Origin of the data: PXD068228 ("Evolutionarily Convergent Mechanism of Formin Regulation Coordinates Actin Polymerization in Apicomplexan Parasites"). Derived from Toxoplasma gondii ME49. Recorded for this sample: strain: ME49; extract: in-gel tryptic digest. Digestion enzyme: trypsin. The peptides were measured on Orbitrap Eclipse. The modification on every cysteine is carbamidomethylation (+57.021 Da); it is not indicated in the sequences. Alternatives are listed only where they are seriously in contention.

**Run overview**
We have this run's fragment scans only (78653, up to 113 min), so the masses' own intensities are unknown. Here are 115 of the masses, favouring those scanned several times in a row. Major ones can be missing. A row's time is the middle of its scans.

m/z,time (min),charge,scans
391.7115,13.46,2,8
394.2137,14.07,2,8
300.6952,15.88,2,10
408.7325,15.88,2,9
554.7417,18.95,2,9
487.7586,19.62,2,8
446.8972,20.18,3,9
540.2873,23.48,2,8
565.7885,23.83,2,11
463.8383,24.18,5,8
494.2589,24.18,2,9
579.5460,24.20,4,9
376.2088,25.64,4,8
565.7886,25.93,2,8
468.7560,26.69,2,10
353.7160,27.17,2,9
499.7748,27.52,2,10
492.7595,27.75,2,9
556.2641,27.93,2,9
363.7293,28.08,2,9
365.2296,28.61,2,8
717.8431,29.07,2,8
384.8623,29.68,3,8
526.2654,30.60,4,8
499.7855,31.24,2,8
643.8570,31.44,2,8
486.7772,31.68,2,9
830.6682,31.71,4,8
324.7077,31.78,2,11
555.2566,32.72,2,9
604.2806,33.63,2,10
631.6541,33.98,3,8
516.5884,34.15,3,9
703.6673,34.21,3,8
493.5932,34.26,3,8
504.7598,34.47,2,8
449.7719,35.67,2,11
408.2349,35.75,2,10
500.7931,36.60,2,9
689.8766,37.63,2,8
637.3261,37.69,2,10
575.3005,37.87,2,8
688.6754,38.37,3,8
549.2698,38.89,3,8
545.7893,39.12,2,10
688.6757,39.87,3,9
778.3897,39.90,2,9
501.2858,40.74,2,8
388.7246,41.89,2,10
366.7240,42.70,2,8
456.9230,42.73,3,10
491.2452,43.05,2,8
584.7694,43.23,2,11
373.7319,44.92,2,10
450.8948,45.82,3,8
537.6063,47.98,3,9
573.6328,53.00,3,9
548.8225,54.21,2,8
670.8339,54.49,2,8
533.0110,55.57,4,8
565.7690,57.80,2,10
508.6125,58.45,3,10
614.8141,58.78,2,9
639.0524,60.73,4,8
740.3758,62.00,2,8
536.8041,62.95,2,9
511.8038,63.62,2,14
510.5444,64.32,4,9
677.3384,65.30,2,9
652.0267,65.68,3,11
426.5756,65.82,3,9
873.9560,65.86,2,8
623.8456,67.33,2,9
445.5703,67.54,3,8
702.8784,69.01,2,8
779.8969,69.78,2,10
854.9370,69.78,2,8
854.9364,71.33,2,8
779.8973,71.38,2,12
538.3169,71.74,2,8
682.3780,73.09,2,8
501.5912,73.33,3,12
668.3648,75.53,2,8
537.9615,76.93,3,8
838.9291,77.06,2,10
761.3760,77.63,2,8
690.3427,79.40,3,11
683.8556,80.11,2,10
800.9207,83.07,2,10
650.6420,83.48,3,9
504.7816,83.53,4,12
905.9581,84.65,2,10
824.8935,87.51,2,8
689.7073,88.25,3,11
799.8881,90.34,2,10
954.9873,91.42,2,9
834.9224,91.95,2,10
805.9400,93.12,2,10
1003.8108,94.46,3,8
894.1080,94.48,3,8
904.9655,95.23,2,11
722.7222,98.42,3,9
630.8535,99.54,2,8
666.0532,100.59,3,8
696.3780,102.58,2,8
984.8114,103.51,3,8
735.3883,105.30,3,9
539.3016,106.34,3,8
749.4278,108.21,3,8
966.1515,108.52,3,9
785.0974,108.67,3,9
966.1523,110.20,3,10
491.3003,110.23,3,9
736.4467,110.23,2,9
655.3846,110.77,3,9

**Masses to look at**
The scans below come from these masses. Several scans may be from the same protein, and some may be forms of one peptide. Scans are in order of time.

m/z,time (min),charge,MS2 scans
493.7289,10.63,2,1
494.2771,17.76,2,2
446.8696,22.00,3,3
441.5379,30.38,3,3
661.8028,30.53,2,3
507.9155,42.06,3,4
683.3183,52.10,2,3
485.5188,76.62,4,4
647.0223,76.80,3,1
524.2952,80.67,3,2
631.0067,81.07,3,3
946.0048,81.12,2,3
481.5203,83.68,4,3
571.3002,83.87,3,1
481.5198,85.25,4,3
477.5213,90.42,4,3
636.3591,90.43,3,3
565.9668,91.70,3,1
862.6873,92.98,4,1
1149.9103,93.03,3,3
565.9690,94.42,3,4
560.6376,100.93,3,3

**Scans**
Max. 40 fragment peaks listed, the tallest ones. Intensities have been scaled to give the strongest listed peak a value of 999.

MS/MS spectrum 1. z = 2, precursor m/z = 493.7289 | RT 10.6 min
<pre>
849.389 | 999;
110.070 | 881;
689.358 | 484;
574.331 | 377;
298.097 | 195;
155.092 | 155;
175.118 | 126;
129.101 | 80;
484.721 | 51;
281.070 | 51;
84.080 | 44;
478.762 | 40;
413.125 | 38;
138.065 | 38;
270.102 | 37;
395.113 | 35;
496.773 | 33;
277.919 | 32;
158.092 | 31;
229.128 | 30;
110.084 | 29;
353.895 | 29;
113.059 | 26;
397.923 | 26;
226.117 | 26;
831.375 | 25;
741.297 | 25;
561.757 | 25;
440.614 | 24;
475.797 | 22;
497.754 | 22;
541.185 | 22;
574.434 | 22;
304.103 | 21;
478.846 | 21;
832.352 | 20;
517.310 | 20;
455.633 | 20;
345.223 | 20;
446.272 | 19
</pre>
Proposed sequence: HCDGATVAR
Estimated probability: 99%
Explained peaks: 849.389 y8; 110.070 imm. H; 689.358 y7; 574.331 y6; 298.097 b2; 175.118 y1; 484.721 precursor-H2O(2+); 413.125 b3; 270.102 a2; 395.113 b3-H2O; 158.092 y1-NH3; 229.128 y2-NH3; 831.375 y8-H2O; 741.297 b7; 541.185 b5; 832.352 y8-NH3; 517.310 y5; 345.223 y3; 446.272 y4

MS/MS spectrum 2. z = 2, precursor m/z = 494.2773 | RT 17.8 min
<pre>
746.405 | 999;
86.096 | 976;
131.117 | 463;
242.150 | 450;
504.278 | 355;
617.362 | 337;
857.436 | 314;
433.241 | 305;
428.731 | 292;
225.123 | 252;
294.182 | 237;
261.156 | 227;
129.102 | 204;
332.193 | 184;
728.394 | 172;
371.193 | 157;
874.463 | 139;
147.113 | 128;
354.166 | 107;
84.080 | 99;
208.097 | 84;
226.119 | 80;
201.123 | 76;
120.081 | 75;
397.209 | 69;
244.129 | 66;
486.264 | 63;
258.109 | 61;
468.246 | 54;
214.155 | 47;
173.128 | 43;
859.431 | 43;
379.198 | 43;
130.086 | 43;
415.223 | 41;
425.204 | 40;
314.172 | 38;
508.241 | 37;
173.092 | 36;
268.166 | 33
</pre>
Proposed sequence: LQELATANK
Estimated probability: 99%
Explained peaks: 746.405 y7; 86.096 imm. L/I; 242.150 b2; 504.278 y5; 617.362 y6; 857.436 y8-NH3; 433.241 y4; 428.731 y8-H2O(2+); 225.123 b2-NH3; 261.156 y2; 129.102 y1-H2O; 332.193 y3; 728.394 y7-H2O; 371.193 b3; 874.463 y8; 147.113 y1; 354.166 b3-NH3; 84.080 imm. K-NH3; 244.129 y2-NH3; 486.264 y5-H2O; 258.109 int. QE; 214.155 a2; 130.086 y1-NH3; 314.172 int. ELA; 173.092 int. AT

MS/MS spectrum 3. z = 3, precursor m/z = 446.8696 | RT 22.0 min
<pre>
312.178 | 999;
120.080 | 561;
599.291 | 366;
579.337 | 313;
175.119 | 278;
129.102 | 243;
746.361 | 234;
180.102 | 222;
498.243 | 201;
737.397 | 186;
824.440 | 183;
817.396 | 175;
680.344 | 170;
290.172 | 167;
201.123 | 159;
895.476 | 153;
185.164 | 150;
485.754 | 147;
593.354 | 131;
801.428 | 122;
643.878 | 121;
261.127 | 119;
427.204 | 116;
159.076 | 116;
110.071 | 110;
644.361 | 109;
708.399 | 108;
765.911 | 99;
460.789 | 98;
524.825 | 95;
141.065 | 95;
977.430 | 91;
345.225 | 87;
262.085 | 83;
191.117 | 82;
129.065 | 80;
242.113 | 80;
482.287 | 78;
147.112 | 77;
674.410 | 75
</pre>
Proposed sequence: IM[+15.9949]TCAFTADHR
Estimated probability: 99%
Explained peaks: 312.178 y2; 120.080 imm. F; 599.291 y5; 175.119 y1; 746.361 y6; 498.243 y4; 817.396 y7; 261.127 b2; 427.204 y3; 110.071 imm. H; 977.430 y8; 262.085 int. TC
Probably mixed in: TNDLASGTPHVAR (3+), giving 345.225 y3; 482.287 y4; 579.337 y5; 824.440 y8; 895.476 y9

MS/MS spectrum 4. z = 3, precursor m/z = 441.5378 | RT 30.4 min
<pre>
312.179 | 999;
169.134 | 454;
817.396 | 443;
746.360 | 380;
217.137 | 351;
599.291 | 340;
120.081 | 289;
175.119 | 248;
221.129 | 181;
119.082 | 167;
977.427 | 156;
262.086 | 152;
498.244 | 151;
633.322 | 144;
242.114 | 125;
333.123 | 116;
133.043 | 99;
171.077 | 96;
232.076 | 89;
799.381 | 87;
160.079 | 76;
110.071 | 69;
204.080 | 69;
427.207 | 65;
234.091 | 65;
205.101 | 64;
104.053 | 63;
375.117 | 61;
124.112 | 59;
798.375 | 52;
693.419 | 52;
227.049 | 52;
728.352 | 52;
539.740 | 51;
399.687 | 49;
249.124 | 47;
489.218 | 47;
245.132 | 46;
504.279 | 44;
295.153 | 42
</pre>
Compared with scan 3, the neutral mass is about 16.00 Da lighter. The peaks in common include scan 3's y1, y2, y3, y4, y5, y6, y7 and y8. Moved by the same mass: scan 3's b2 to 245.132.
Proposed sequence: IMTCAFTADHR
Estimated probability: 99%
Explained peaks: 312.179 y2; 817.396 y7; 746.360 y6; 217.137 a2; 599.291 y5; 120.081 imm. F; 175.119 y1; 221.129 int. FT-CO; 977.427 y8; 262.086 int. TC; 498.244 y4; 333.123 int. TCA; 133.043 imm. C(cam); 232.076 int. CA; 799.381 y7-H2O; 110.071 imm. H; 204.080 int. CA-CO; 427.207 y3; 234.091 int. TC-CO; 205.101 y3-H2O(2+); 104.053 imm. M; 728.352 y6-H2O; 539.740 y9(2+); 249.124 int. FT; 489.218 y8(2+); 245.132 b2; 295.153 y2-NH3

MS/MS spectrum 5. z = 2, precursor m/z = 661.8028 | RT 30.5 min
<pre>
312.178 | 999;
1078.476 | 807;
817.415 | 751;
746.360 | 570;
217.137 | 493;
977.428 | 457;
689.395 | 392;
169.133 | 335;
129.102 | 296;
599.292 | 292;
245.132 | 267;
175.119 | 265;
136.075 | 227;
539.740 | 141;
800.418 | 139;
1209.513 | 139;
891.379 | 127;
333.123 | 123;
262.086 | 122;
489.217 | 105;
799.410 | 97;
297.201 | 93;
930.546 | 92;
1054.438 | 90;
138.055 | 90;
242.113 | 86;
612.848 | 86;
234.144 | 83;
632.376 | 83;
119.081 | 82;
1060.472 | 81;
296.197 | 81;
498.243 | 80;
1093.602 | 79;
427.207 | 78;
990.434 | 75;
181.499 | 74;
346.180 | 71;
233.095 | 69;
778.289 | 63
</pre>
Same neutral mass as scan 4, in a different charge state and at about the same time. Recurring here: that scan's y2, y3, y4, y5, y6, y8, y8(2+) and y9(2+).
Proposed sequence: IMTCAFTADHR
Estimated probability: 99%
Explained peaks: 312.178 y2; 1078.476 y9; 746.360 y6; 217.137 a2; 977.428 y8; 599.292 y5; 245.132 b2; 175.119 y1; 539.740 y9(2+); 1209.513 y10; 333.123 int. TCA; 262.086 int. TC; 489.217 y8(2+); 1060.472 y9-H2O; 498.243 y4; 427.207 y3; 346.180 b3; 233.095 int. MT
Probably mixed in: IKEEDEM[+15.9949]YLQGTEVKR (3+), giving 632.376 y5; 689.395 y6; 891.379 b7; 1054.438 b8; 1093.602 y9

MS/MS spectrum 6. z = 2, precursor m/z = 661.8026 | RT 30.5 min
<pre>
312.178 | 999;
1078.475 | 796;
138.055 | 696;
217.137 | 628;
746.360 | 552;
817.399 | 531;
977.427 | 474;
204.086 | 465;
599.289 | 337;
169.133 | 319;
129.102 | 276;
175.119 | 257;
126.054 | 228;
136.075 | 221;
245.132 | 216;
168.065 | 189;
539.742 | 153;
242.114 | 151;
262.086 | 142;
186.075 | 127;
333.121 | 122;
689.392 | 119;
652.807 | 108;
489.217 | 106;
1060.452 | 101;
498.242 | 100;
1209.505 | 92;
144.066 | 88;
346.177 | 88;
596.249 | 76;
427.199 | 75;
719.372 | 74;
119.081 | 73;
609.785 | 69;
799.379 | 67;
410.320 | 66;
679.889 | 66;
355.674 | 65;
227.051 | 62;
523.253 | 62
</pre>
The same precursor as scan 5 and at about the same time. Shared peaks include that scan's y4, y5, y6, y8, y8(2+), y9, y9(2+) and y10.
Proposed sequence: IMTCAFTADHR
Estimated probability: 99%
Explained peaks: 312.178 y2; 1078.475 y9; 217.137 a2; 746.360 y6; 817.399 y7; 977.427 y8; 599.289 y5; 175.119 y1; 245.132 b2; 539.742 y9(2+); 262.086 int. TC; 333.121 int. TCA; 489.217 y8(2+); 1060.452 y9-H2O; 498.242 y4; 1209.505 y10; 346.177 b3; 596.249 y10-H2O(2+); 427.199 y3; 799.379 y7-H2O

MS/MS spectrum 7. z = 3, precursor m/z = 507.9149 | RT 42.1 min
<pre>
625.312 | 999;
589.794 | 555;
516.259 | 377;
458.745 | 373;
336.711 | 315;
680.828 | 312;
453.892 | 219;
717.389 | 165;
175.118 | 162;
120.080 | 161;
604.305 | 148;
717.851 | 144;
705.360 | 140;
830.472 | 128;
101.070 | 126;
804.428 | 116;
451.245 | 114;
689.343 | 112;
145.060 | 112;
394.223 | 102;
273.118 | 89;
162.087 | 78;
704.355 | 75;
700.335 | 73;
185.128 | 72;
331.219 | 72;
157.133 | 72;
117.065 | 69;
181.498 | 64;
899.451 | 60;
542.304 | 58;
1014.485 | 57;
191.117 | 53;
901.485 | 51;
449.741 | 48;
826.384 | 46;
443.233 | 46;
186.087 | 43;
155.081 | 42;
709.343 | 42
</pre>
Proposed sequence: SGQAFDEDLVERR
Estimated probability: 99%
Explained peaks: 625.312 y10(2+); 589.794 y9(2+); 516.259 y8(2+); 458.745 y7(2+); 336.711 y5(2+); 680.828 y11-NH3(2+); 175.118 y1; 120.080 imm. F; 717.851 y12(2+); 101.070 imm. Q; 689.343 y11(2+); 145.060 b2; 394.223 y6(2+); 273.118 b3; 331.219 y2; 117.065 a2; 899.451 y7-NH3; 542.304 y4-NH3; 1014.485 y8-NH3; 449.741 y7-H2O(2+); 443.233 y3-NH3; 186.087 int. GQ; 709.343 y12-NH3(2+)

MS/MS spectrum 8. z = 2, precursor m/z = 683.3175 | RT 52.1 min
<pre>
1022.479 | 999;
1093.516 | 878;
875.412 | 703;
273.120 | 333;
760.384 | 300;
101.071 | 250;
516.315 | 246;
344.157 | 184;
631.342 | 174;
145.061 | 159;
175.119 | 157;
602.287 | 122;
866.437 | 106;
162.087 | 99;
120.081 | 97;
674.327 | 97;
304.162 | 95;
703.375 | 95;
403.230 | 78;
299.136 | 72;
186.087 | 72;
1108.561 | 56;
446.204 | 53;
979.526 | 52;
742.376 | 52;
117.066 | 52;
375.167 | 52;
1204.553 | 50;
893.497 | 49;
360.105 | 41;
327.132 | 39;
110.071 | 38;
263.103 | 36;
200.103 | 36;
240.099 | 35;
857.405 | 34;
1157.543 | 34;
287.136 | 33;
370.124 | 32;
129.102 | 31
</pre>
Compared with scan 7, this peptide measures about 156.10 Da lighter. Shared peaks include scan 7's b2, b3 and y1.
Proposed sequence: SGQAFDEDLVER
Estimated probability: 99%
Explained peaks: 1022.479 y8; 1093.516 y9; 875.412 y7; 273.120 b3; 760.384 y6; 101.071 imm. Q; 516.315 y4; 344.157 b4; 631.342 y5; 145.061 b2; 175.119 y1; 602.287 y10-H2O(2+); 120.081 imm. F; 304.162 y2; 403.230 y3; 186.087 int. GQ; 742.376 y6-H2O; 117.066 a2; 1204.553 y10-NH3; 360.105 int. DED; 327.132 b4-NH3; 263.103 int. FD; 200.103 int. QA; 857.405 y7-H2O; 287.136 y2-NH3

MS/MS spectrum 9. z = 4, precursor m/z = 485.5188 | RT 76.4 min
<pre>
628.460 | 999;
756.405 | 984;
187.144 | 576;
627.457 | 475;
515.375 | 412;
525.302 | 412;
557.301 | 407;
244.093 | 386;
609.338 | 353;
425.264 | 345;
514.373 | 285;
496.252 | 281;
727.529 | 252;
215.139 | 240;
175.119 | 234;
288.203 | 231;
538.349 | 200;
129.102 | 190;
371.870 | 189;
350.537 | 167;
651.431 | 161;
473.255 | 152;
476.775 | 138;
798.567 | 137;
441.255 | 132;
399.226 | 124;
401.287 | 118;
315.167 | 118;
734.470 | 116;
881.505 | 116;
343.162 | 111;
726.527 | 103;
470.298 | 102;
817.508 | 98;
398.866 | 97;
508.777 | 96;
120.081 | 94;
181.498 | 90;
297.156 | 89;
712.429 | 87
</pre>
Proposed sequence: VKELLENPAM[+15.9949]M[+15.9949]LLHLR
Estimated probability: 99%
Explained peaks: 525.302 y9-CH4SO(2+); 557.301 y9(2+); 425.264 y3; 175.119 y1; 288.203 y2; 538.349 y4; 371.870 y9(3+); 651.431 y5; 473.255 y7(2+); 476.775 y8-CH4SO(2+); 441.255 y7-CH4SO(2+); 734.470 y6-CH4SO; 881.505 y7-CH4SO; 470.298 b4; 508.777 y8(2+); 712.429 b6
Probably mixed in: GDAVILILR (2+), giving 244.093 b3; 343.162 b4; 401.287 y3; 514.373 y4; 627.457 y5; 726.527 y6

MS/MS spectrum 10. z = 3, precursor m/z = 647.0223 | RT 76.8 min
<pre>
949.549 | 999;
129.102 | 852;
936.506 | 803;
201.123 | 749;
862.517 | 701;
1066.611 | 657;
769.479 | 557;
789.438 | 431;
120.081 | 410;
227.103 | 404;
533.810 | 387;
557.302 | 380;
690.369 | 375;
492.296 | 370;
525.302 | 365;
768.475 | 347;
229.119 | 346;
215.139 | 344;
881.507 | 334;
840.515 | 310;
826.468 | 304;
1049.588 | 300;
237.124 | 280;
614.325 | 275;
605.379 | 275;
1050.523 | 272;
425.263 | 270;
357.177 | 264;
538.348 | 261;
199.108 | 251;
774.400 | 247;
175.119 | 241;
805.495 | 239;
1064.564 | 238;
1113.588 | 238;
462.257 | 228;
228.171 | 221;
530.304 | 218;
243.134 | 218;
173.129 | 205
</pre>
Same neutral mass as scan 9, at another charge and at about the same time. Recurring here: scan 9's y1, y3, y4 and y9(2+).
Proposed sequence: VKELLENPAM[+15.9949]M[+15.9949]LLHLR
Estimated probability: 90%
Explained peaks: 557.302 y9(2+); 525.302 y9-CH4SO(2+); 881.507 y7-CH4SO; 826.468 b7; 614.325 y10(2+); 425.263 y3; 538.348 y4; 175.119 y1; 1113.588 y9; 228.171 b2

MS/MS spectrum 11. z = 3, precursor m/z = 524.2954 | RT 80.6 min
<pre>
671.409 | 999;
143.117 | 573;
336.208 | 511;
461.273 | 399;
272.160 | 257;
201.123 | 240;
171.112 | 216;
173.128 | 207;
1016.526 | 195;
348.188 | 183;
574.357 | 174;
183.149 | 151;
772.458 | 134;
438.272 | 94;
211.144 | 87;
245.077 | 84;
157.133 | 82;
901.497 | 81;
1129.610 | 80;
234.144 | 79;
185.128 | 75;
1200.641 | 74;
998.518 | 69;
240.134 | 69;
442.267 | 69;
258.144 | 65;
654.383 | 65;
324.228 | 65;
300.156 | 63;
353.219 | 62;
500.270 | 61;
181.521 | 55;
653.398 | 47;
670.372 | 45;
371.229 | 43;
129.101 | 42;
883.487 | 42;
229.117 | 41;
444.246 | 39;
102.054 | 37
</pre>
Proposed sequence: AVSLALDETPILNSK
Estimated probability: 99%
Explained peaks: 671.409 y6; 143.117 a2; 336.208 y6(2+); 461.273 y4; 272.160 int. SLA; 201.123 int. SL; 171.112 b2; 173.128 int. SL-CO; 1016.526 y9; 348.188 y3; 574.357 y5; 183.149 int. PI-CO; 772.458 y7; 438.272 int. PILN; 211.144 int. PI; 245.077 int. DE; 157.133 int. LA-CO; 901.497 y8; 1129.610 y10; 234.144 y2; 185.128 int. LA; 1200.641 y11; 998.518 y9-H2O; 240.134 b3-H2O; 442.267 b5; 258.144 b3; 654.383 y6-NH3; 324.228 int. PIL; 300.156 int. ALD; 353.219 b4-H2O; 653.398 y6-H2O; 670.372 b7; 371.229 b4; 129.101 y1-H2O; 883.487 y8-H2O; 229.117 int. LD; 444.246 y4-NH3; 102.054 imm. E

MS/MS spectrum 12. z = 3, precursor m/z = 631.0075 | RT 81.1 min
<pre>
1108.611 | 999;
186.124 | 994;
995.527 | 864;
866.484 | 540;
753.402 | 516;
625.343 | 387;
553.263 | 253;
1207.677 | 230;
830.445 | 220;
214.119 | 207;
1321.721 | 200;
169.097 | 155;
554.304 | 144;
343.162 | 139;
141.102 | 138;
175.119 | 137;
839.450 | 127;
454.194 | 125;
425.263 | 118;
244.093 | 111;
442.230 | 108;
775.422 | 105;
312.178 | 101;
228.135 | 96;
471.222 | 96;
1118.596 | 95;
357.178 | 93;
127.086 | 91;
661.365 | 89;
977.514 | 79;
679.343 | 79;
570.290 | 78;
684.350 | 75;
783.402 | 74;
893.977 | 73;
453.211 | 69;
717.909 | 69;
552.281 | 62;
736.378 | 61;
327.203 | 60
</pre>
Proposed sequence: NVQDLNVLEIQAELHR
Estimated probability: 99%
Explained peaks: 1108.611 y9; 186.124 a2; 995.527 y8; 866.484 y7; 753.402 y6; 625.343 y5; 553.263 b5-NH3; 1207.677 y10; 830.445 y14-H2O(2+); 214.119 b2; 1321.721 y11; 554.304 y4; 343.162 int. VQD; 175.119 y1; 839.450 y14(2+); 425.263 y3; 244.093 int. QD; 442.230 int. DLNV; 775.422 y13(2+); 312.178 y2; 228.135 int. VQ; 471.222 int. QDLN; 357.178 int. QDL; 661.365 y11(2+); 977.514 y8-H2O; 570.290 b5; 783.402 b7; 717.909 y12(2+); 552.281 b5-H2O; 736.378 y6-NH3; 327.203 int. LNV

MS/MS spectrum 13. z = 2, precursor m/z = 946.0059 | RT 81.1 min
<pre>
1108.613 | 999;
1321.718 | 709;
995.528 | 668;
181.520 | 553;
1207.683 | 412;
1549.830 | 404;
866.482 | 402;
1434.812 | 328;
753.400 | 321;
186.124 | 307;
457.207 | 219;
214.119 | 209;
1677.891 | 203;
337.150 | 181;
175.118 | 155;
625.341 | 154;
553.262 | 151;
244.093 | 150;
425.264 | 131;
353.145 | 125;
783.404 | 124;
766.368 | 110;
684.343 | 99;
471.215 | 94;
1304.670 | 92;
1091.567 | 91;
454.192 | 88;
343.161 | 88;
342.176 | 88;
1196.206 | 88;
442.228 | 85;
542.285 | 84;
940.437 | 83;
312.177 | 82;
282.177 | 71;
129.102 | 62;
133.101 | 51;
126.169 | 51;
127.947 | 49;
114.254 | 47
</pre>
The same neutral mass as scan 12, at another charge and at about the same time. Shared peaks include scan 12's y3, y5, y6, y7, y8, y9, y10 and y11.
Proposed sequence: NVQDLNVLEIQAELHR
Estimated probability: 99%
Explained peaks: 1108.613 y9; 1321.718 y11; 995.528 y8; 1207.683 y10; 1549.830 y13; 866.482 y7; 1434.812 y12; 753.400 y6; 186.124 a2; 457.207 b4; 214.119 b2; 1677.891 y14; 175.118 y1; 625.341 y5; 553.262 b5-NH3; 244.093 int. QD; 425.264 y3; 783.404 b7; 766.368 b7-NH3; 684.343 b6; 1091.567 y9-NH3; 343.161 int. VQD; 342.176 b3; 442.228 int. DLNV; 312.177 y2

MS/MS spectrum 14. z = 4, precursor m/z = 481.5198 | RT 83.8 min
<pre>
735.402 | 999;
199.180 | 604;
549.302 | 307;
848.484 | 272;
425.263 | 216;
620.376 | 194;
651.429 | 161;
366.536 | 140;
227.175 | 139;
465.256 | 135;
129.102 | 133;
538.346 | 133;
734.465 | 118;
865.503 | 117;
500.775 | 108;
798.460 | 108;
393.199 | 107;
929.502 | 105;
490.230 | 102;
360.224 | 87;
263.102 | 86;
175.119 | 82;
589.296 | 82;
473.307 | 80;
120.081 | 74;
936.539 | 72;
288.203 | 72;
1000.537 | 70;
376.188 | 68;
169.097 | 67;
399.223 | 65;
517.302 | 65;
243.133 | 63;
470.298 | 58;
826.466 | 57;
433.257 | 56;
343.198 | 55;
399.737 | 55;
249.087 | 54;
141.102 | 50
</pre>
Relative to scan 10, this peptide measures about 15.99 Da lighter. Shared peaks include scan 10's b7, y1, y3 and y4. Shifted by that mass, divided by the ion's charge: scan 10's y9(2+) to 549.302.
Proposed sequence: VKELLENPAMM[+15.9949]LLHLR
Estimated probability: 98%
Explained peaks: 549.302 y9(2+); 425.263 y3; 651.429 y5; 366.536 y9(3+); 465.256 y7(2+); 538.346 y4; 734.465 y6-CH4SO; 865.503 y7-CH4SO; 500.775 y8(2+); 798.460 y6; 929.502 y7; 175.119 y1; 936.539 y8-CH4SO; 288.203 y2; 1000.537 y8; 517.302 y9-CH4SO(2+); 470.298 b4; 826.466 b7; 433.257 y7-CH4SO(2+); 399.737 y6(2+)

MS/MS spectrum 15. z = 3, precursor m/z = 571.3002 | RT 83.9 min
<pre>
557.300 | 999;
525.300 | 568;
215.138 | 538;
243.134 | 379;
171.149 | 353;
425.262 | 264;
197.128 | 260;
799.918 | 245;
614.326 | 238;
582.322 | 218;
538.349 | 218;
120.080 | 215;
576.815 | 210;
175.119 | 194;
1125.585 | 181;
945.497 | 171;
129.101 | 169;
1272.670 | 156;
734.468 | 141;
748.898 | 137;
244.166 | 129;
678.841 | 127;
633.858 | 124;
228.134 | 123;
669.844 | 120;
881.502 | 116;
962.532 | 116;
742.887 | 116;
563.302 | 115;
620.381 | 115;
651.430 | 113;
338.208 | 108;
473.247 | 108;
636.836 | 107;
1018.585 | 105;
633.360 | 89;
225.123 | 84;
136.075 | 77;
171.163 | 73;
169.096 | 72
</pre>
Compared with scan 14, the neutral mass is about 211.17 Da lighter. Shared peaks include that scan's y1, y3, y4 and y5.
Proposed sequence: ELLENPAM[+15.9949]M[+15.9949]LLHLR
Estimated probability: 99%
Explained peaks: 557.300 y9(2+); 525.300 y9-CH4SO(2+); 215.138 a2; 243.134 b2; 425.262 y3; 614.326 y10(2+); 582.322 y10-CH4SO(2+); 538.349 y4; 175.119 y1; 945.497 y7; 734.468 y6-CH4SO; 678.841 y11(2+); 881.502 y7-CH4SO; 651.430 y5; 338.208 b3-H2O; 225.123 b2-H2O; 169.096 int. PA

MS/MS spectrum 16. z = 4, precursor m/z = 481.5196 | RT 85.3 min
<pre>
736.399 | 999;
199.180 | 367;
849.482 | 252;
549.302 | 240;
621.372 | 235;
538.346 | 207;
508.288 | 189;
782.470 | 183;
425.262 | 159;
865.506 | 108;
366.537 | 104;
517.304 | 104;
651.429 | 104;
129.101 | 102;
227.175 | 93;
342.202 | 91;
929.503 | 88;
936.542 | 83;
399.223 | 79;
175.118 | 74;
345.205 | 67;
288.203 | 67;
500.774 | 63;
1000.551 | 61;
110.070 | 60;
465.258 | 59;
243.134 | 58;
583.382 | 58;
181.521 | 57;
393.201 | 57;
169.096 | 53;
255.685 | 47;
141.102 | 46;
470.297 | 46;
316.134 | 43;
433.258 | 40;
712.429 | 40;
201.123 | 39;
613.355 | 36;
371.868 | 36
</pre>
Same precursor as scan 14, but 2 min later. A modification may sit on another residue here, which would move the fragments between the two sites. Shared peaks include that scan's y4, y5, y7, y7(2+), y8, y8(2+), y9(2+) and y9(3+).
Proposed sequence: VKELLENPAM[+15.9949]MLLHLR
Estimated probability: 90%
Competing matches: VKELLENPAMM[+15.9949]LLHLR, probability 5%
The site of the modification is ambiguous.
Explained peaks (first sequence): 549.302 y9(2+); 538.346 y4; 782.470 y6; 425.262 y3; 865.506 y7-CH4SO; 366.537 y9(3+); 517.304 y9-CH4SO(2+); 651.429 y5; 929.503 y7; 936.542 y8-CH4SO; 175.118 y1; 288.203 y2; 500.774 y8(2+); 1000.551 y8; 110.070 imm. H; 465.258 y7(2+); 583.382 b5; 470.297 b4; 316.134 int. PAM[+15.9949]; 433.258 y7-CH4SO(2+); 712.429 b6

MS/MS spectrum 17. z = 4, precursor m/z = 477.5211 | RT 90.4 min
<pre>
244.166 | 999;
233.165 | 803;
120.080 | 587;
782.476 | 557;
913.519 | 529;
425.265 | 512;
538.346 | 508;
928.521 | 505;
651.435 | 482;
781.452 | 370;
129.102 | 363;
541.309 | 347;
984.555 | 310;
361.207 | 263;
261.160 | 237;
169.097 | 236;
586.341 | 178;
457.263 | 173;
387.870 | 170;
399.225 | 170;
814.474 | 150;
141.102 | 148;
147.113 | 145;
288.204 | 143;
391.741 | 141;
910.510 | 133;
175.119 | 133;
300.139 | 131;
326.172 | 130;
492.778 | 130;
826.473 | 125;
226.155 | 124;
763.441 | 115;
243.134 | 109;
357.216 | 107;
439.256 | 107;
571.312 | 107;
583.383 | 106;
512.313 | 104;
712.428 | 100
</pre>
Against scan 16, this peptide measures about 15.99 Da lighter. Shared peaks include that scan's b5, b6, y1, y2, y3, y4, y5 and y6. Shifted by that mass, divided by the ion's charge: scan 16's y7 to 913.519, y7(2+) to 457.263, y8 to 984.555, y8(2+) to 492.778, y9(2+) to 541.309.
Proposed sequence: VKELLENPAMMLLHLR
Estimated probability: 99%
Explained peaks: 782.476 y6; 913.519 y7; 425.265 y3; 538.346 y4; 651.435 y5; 541.309 y9(2+); 984.555 y8; 361.207 y9(3+); 169.097 int. PA; 457.263 y7(2+); 399.225 y10(3+); 141.102 int. PA-CO; 288.204 y2; 391.741 y6(2+); 175.119 y1; 300.139 int. PAM; 492.778 y8(2+); 826.473 b7; 243.134 int. EL; 357.216 b3; 583.383 b5; 712.428 b6

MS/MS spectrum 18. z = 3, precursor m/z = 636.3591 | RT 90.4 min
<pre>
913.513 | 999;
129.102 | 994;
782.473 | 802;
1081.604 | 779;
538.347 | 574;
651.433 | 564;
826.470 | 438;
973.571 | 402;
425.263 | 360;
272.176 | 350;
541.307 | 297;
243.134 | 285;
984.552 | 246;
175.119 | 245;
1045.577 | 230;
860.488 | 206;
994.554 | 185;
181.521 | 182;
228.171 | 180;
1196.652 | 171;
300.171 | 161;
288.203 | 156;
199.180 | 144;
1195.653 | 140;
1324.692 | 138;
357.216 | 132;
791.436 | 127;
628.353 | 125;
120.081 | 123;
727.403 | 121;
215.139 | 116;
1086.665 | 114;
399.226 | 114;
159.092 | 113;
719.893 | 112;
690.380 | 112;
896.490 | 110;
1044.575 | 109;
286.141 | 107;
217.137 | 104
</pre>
The same neutral mass as scan 17, in a different charge state and at about the same time. Recurring here: that scan's y2, y3, y4, y5, y6, y7, y8 and y9(2+).
Proposed sequence: VKELLENPAMMLLHLR
Estimated probability: 99%
Explained peaks: 913.513 y7; 782.473 y6; 1081.604 y9; 538.347 y4; 651.433 y5; 826.470 b7; 425.263 y3; 541.307 y9(2+); 243.134 int. EL; 984.552 y8; 175.119 y1; 994.554 b9; 228.171 b2; 1196.652 y10 iso1; 288.203 y2; 1195.653 y10; 1324.692 y11; 357.216 b3; 215.139 int. EL-CO; 896.490 y7-NH3

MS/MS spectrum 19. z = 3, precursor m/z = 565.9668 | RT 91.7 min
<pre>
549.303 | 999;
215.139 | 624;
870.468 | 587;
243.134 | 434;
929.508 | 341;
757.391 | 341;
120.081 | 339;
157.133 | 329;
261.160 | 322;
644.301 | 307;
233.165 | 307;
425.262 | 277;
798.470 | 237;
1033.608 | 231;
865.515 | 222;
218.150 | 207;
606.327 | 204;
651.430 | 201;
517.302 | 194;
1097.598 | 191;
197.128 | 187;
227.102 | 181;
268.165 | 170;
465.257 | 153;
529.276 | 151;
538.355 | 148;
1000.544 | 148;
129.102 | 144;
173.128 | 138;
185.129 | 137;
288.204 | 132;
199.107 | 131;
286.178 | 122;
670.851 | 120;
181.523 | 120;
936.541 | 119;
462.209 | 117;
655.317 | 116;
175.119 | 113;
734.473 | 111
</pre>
Against scan 15, this peptide measures about 16.00 Da lighter. Recurring here: scan 15's b2, y1, y3 and y5. Shifted by that mass, divided by the ion's charge: scan 15's y7 to 929.508, y9(2+) to 549.303, y10(2+) to 606.327, y11(2+) to 670.851.
Proposed sequence: ELLENPAMM[+15.9949]LLHLR
Estimated probability: 98%
Explained peaks: 549.303 y9(2+); 215.139 a2; 243.134 b2; 929.508 y7; 425.262 y3; 798.470 y6; 865.515 y7-CH4SO; 606.327 y10(2+); 651.430 y5; 517.302 y9-CH4SO(2+); 1097.598 y9; 465.257 y7(2+); 1000.544 y8; 288.204 y2; 670.851 y11(2+); 936.541 y8-CH4SO; 175.119 y1; 734.473 y6-CH4SO

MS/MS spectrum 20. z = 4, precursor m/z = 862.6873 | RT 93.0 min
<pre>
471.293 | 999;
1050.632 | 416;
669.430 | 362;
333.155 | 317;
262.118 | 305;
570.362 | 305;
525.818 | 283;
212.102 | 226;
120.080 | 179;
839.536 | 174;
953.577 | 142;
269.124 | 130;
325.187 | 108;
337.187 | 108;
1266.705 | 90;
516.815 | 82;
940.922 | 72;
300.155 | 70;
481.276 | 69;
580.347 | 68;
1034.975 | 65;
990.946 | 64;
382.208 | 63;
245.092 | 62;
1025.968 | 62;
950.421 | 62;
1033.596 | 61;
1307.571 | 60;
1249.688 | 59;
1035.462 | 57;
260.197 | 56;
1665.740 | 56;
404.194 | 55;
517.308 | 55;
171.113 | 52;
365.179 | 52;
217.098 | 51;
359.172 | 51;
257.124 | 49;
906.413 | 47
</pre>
Proposed sequence: FNAATGDSYTQFGSHNISVAIDTPNGLVVPNIK
Estimated probability: 90%
Explained peaks: 471.293 y4; 1050.632 y10; 669.430 y6; 333.155 b3; 262.118 b2; 570.362 y5; 525.818 y10(2+); 212.102 int. PN; 120.080 imm. F; 839.536 y8; 953.577 y9; 269.124 int. PNG; 325.187 int. PNI; 1266.705 y12; 940.922 b18-H2O(2+); 300.155 int. AID; 481.276 int. PNGLV; 580.347 int. PNGLVV; 1034.975 b20(2+); 990.946 b19-NH3(2+); 382.208 int. PNGL; 245.092 b2-NH3; 1025.968 b20-H2O(2+); 1033.596 y10-NH3; 1249.688 y12-NH3; 260.197 y2; 404.194 b4; 517.308 y10-NH3(2+); 171.113 int. VA; 257.124 int. NAA

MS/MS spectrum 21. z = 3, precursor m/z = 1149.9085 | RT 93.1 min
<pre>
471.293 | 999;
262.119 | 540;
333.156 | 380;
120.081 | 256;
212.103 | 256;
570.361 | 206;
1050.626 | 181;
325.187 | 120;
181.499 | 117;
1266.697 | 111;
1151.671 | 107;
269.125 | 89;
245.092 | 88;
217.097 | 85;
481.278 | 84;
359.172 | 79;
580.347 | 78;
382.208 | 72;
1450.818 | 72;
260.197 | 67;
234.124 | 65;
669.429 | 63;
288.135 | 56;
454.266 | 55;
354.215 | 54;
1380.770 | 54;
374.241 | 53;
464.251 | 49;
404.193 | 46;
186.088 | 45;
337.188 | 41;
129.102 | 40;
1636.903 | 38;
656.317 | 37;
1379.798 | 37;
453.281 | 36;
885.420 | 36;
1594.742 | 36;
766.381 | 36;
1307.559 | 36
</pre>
The same neutral mass as scan 20, in a different charge state and at about the same time. Shared peaks include scan 20's b3, b4, y2, y4, y5, y6, y10 and y12.
Proposed sequence: FNAATGDSYTQFGSHNISVAIDTPNGLVVPNIK
Estimated probability: 90%
Explained peaks: 471.293 y4; 262.119 b2; 333.156 b3; 120.081 imm. F; 212.103 int. PN; 570.361 y5; 1050.626 y10; 325.187 int. PNI; 1266.697 y12; 1151.671 y11; 269.125 int. PNG; 245.092 b2-NH3; 481.278 int. PNGLV; 580.347 int. PNGLVV; 382.208 int. PNGL; 1450.818 y14; 260.197 y2; 234.124 a2; 669.429 y6; 454.266 y4-NH3; 374.241 y3; 404.193 b4; 186.088 int. NA; 129.102 y1-H2O; 1636.903 y16; 1379.798 y13; 453.281 y4-H2O; 1594.742 b31(2+)

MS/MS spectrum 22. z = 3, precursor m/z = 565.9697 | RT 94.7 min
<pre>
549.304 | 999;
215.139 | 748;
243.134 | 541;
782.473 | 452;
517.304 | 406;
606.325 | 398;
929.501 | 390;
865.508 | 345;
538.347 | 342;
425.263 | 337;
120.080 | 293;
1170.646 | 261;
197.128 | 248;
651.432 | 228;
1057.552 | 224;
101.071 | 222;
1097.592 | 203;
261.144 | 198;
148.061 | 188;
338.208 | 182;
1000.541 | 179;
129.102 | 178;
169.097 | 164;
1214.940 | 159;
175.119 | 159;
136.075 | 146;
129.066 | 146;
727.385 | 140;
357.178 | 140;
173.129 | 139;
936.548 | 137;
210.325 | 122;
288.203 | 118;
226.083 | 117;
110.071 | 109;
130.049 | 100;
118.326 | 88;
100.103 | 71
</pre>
Same precursor as scan 19, but 3 min later. A modification may sit on another residue here, which would move the fragments between the two sites. Recurring here: that scan's y2, y3, y5, y7, y8, y9, y9(2+) and y10(2+).
Proposed sequence: ELLENPAM[+15.9949]MLLHLR
Estimated probability: 95%
Competing matches: ELLENPAMM[+15.9949]LLHLR, probability 5%
The site of the modification is ambiguous.
Explained peaks (first sequence): 549.304 y9(2+); 215.139 a2; 243.134 b2; 782.473 y6; 517.304 y9-CH4SO(2+); 606.325 y10(2+); 929.501 y7; 865.508 y7-CH4SO; 538.347 y4; 425.263 y3; 651.432 y5; 1097.592 y9; 338.208 b3-H2O; 1000.541 y8; 169.097 int. PA; 175.119 y1; 727.385 y12(2+); 357.178 int. LEN; 936.548 y8-CH4SO; 288.203 y2; 110.071 imm. H

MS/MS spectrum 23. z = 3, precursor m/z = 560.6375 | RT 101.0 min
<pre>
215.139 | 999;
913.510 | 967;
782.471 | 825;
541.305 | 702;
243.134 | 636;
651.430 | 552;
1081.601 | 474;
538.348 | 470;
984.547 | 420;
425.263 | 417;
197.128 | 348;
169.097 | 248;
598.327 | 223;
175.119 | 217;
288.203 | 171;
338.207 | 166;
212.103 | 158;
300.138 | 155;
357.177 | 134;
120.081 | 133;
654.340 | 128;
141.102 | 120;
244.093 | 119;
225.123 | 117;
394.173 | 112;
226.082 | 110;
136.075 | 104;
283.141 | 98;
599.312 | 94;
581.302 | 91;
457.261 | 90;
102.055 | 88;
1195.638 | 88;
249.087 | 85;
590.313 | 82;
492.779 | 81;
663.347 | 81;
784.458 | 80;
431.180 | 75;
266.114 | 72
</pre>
Compared with scan 19, this peptide measures about 15.99 Da lighter. The peaks in common include that scan's b2, y1, y2, y3 and y5. Moved by the same mass, divided by the ion's charge: scan 19's y6 to 782.471, y7 to 913.510, y7(2+) to 457.261, y8 to 984.547, y9 to 1081.601.
Proposed sequence: ELLENPAMMLLHLR
Estimated probability: 99%
Explained peaks: 215.139 a2; 913.510 y7; 782.471 y6; 541.305 y9(2+); 243.134 b2; 651.430 y5; 1081.601 y9; 538.348 y4; 984.547 y8; 425.263 y3; 169.097 int. PA; 598.327 y10(2+); 175.119 y1; 288.203 y2; 338.207 b3-H2O; 212.103 int. NP; 300.138 int. PAM; 357.177 int. LEN; 654.340 y11-NH3(2+); 141.102 int. PA-CO; 244.093 int. EN; 225.123 b2-H2O; 226.082 int. EN-H2O; 283.141 int. NPA; 457.261 y7(2+); 102.055 a1; 1195.638 y10; 492.779 y8(2+); 431.180 int. PAMM

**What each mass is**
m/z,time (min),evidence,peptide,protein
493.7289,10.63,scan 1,HCDGATVAR,Dihydrolipoamide acetyltransferase component of pyruvate dehydrogenase complex (A0A7J6KDQ1)
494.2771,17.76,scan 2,LQELATANK,Dihydrolipoamide acetyltransferase component of pyruvate dehydrogenase complex (A0A7J6KDQ1)
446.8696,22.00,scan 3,IM[+15.9949]TCAFTADHR,Dihydrolipoamide acetyltransferase component of pyruvate dehydrogenase complex (A0A7J6KDQ1)
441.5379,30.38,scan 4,IMTCAFTADHR,Dihydrolipoamide acetyltransferase component of pyruvate dehydrogenase complex (A0A7J6KDQ1)
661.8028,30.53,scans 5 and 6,IMTCAFTADHR,Dihydrolipoamide acetyltransferase component of pyruvate dehydrogenase complex (A0A7J6KDQ1)
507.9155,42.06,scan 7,SGQAFDEDLVERR,Dihydrolipoamide acetyltransferase component of pyruvate dehydrogenase complex (A0A7J6KDQ1)
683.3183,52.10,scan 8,SGQAFDEDLVER,Dihydrolipoamide acetyltransferase component of pyruvate dehydrogenase complex (A0A7J6KDQ1)
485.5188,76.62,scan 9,VKELLENPAM[+15.9949]M[+15.9949]LLHLR,Dihydrolipoamide acetyltransferase component of pyruvate dehydrogenase complex (A0A7J6KDQ1)
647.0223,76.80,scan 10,VKELLENPAM[+15.9949]M[+15.9949]LLHLR,Dihydrolipoamide acetyltransferase component of pyruvate dehydrogenase complex (A0A7J6KDQ1)
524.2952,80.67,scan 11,AVSLALDETPILNSK,Dihydrolipoamide acetyltransferase component of pyruvate dehydrogenase complex (A0A7J6KDQ1)
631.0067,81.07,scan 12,NVQDLNVLEIQAELHR,Dihydrolipoamide acetyltransferase component of pyruvate dehydrogenase complex (A0A7J6KDQ1)
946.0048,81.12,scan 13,NVQDLNVLEIQAELHR,Dihydrolipoamide acetyltransferase component of pyruvate dehydrogenase complex (A0A7J6KDQ1)
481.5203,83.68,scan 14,VKELLENPAMM[+15.9949]LLHLR,Dihydrolipoamide acetyltransferase component of pyruvate dehydrogenase complex (A0A7J6KDQ1)
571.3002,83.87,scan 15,ELLENPAM[+15.9949]M[+15.9949]LLHLR,Dihydrolipoamide acetyltransferase component of pyruvate dehydrogenase complex (A0A7J6KDQ1)
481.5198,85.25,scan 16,VKELLENPAM[+15.9949]MLLHLR (site uncertain),Dihydrolipoamide acetyltransferase component of pyruvate dehydrogenase complex (A0A7J6KDQ1)
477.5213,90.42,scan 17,VKELLENPAMMLLHLR,Dihydrolipoamide acetyltransferase component of pyruvate dehydrogenase complex (A0A7J6KDQ1)
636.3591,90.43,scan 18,VKELLENPAMMLLHLR,Dihydrolipoamide acetyltransferase component of pyruvate dehydrogenase complex (A0A7J6KDQ1)
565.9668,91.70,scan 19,ELLENPAMM[+15.9949]LLHLR,Dihydrolipoamide acetyltransferase component of pyruvate dehydrogenase complex (A0A7J6KDQ1)
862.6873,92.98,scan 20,FNAATGDSYTQFGSHNISVAIDTPNGLVVPNIK,Dihydrolipoamide acetyltransferase component of pyruvate dehydrogenase complex (A0A7J6KDQ1)
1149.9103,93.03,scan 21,FNAATGDSYTQFGSHNISVAIDTPNGLVVPNIK,Dihydrolipoamide acetyltransferase component of pyruvate dehydrogenase complex (A0A7J6KDQ1)
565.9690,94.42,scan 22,ELLENPAM[+15.9949]MLLHLR (site uncertain),Dihydrolipoamide acetyltransferase component of pyruvate dehydrogenase complex (A0A7J6KDQ1)
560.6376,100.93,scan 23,ELLENPAMMLLHLR,Dihydrolipoamide acetyltransferase component of pyruvate dehydrogenase complex (A0A7J6KDQ1)

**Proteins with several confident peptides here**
- Scans 1, 2, 3, 4, 5, 6, 7, 8, 9, 10, 11, 12, 13, 14, 15, 16, 17, 18, 19, 20, 21, 22 and 23: 10 peptides of Dihydrolipoamide acetyltransferase component of pyruvate dehydrogenase complex (TGRH88_007270, A0A7J6KDQ1). These scans cover residues 334-406, 457-469, 471-490 and 495-510 of its 510 residues.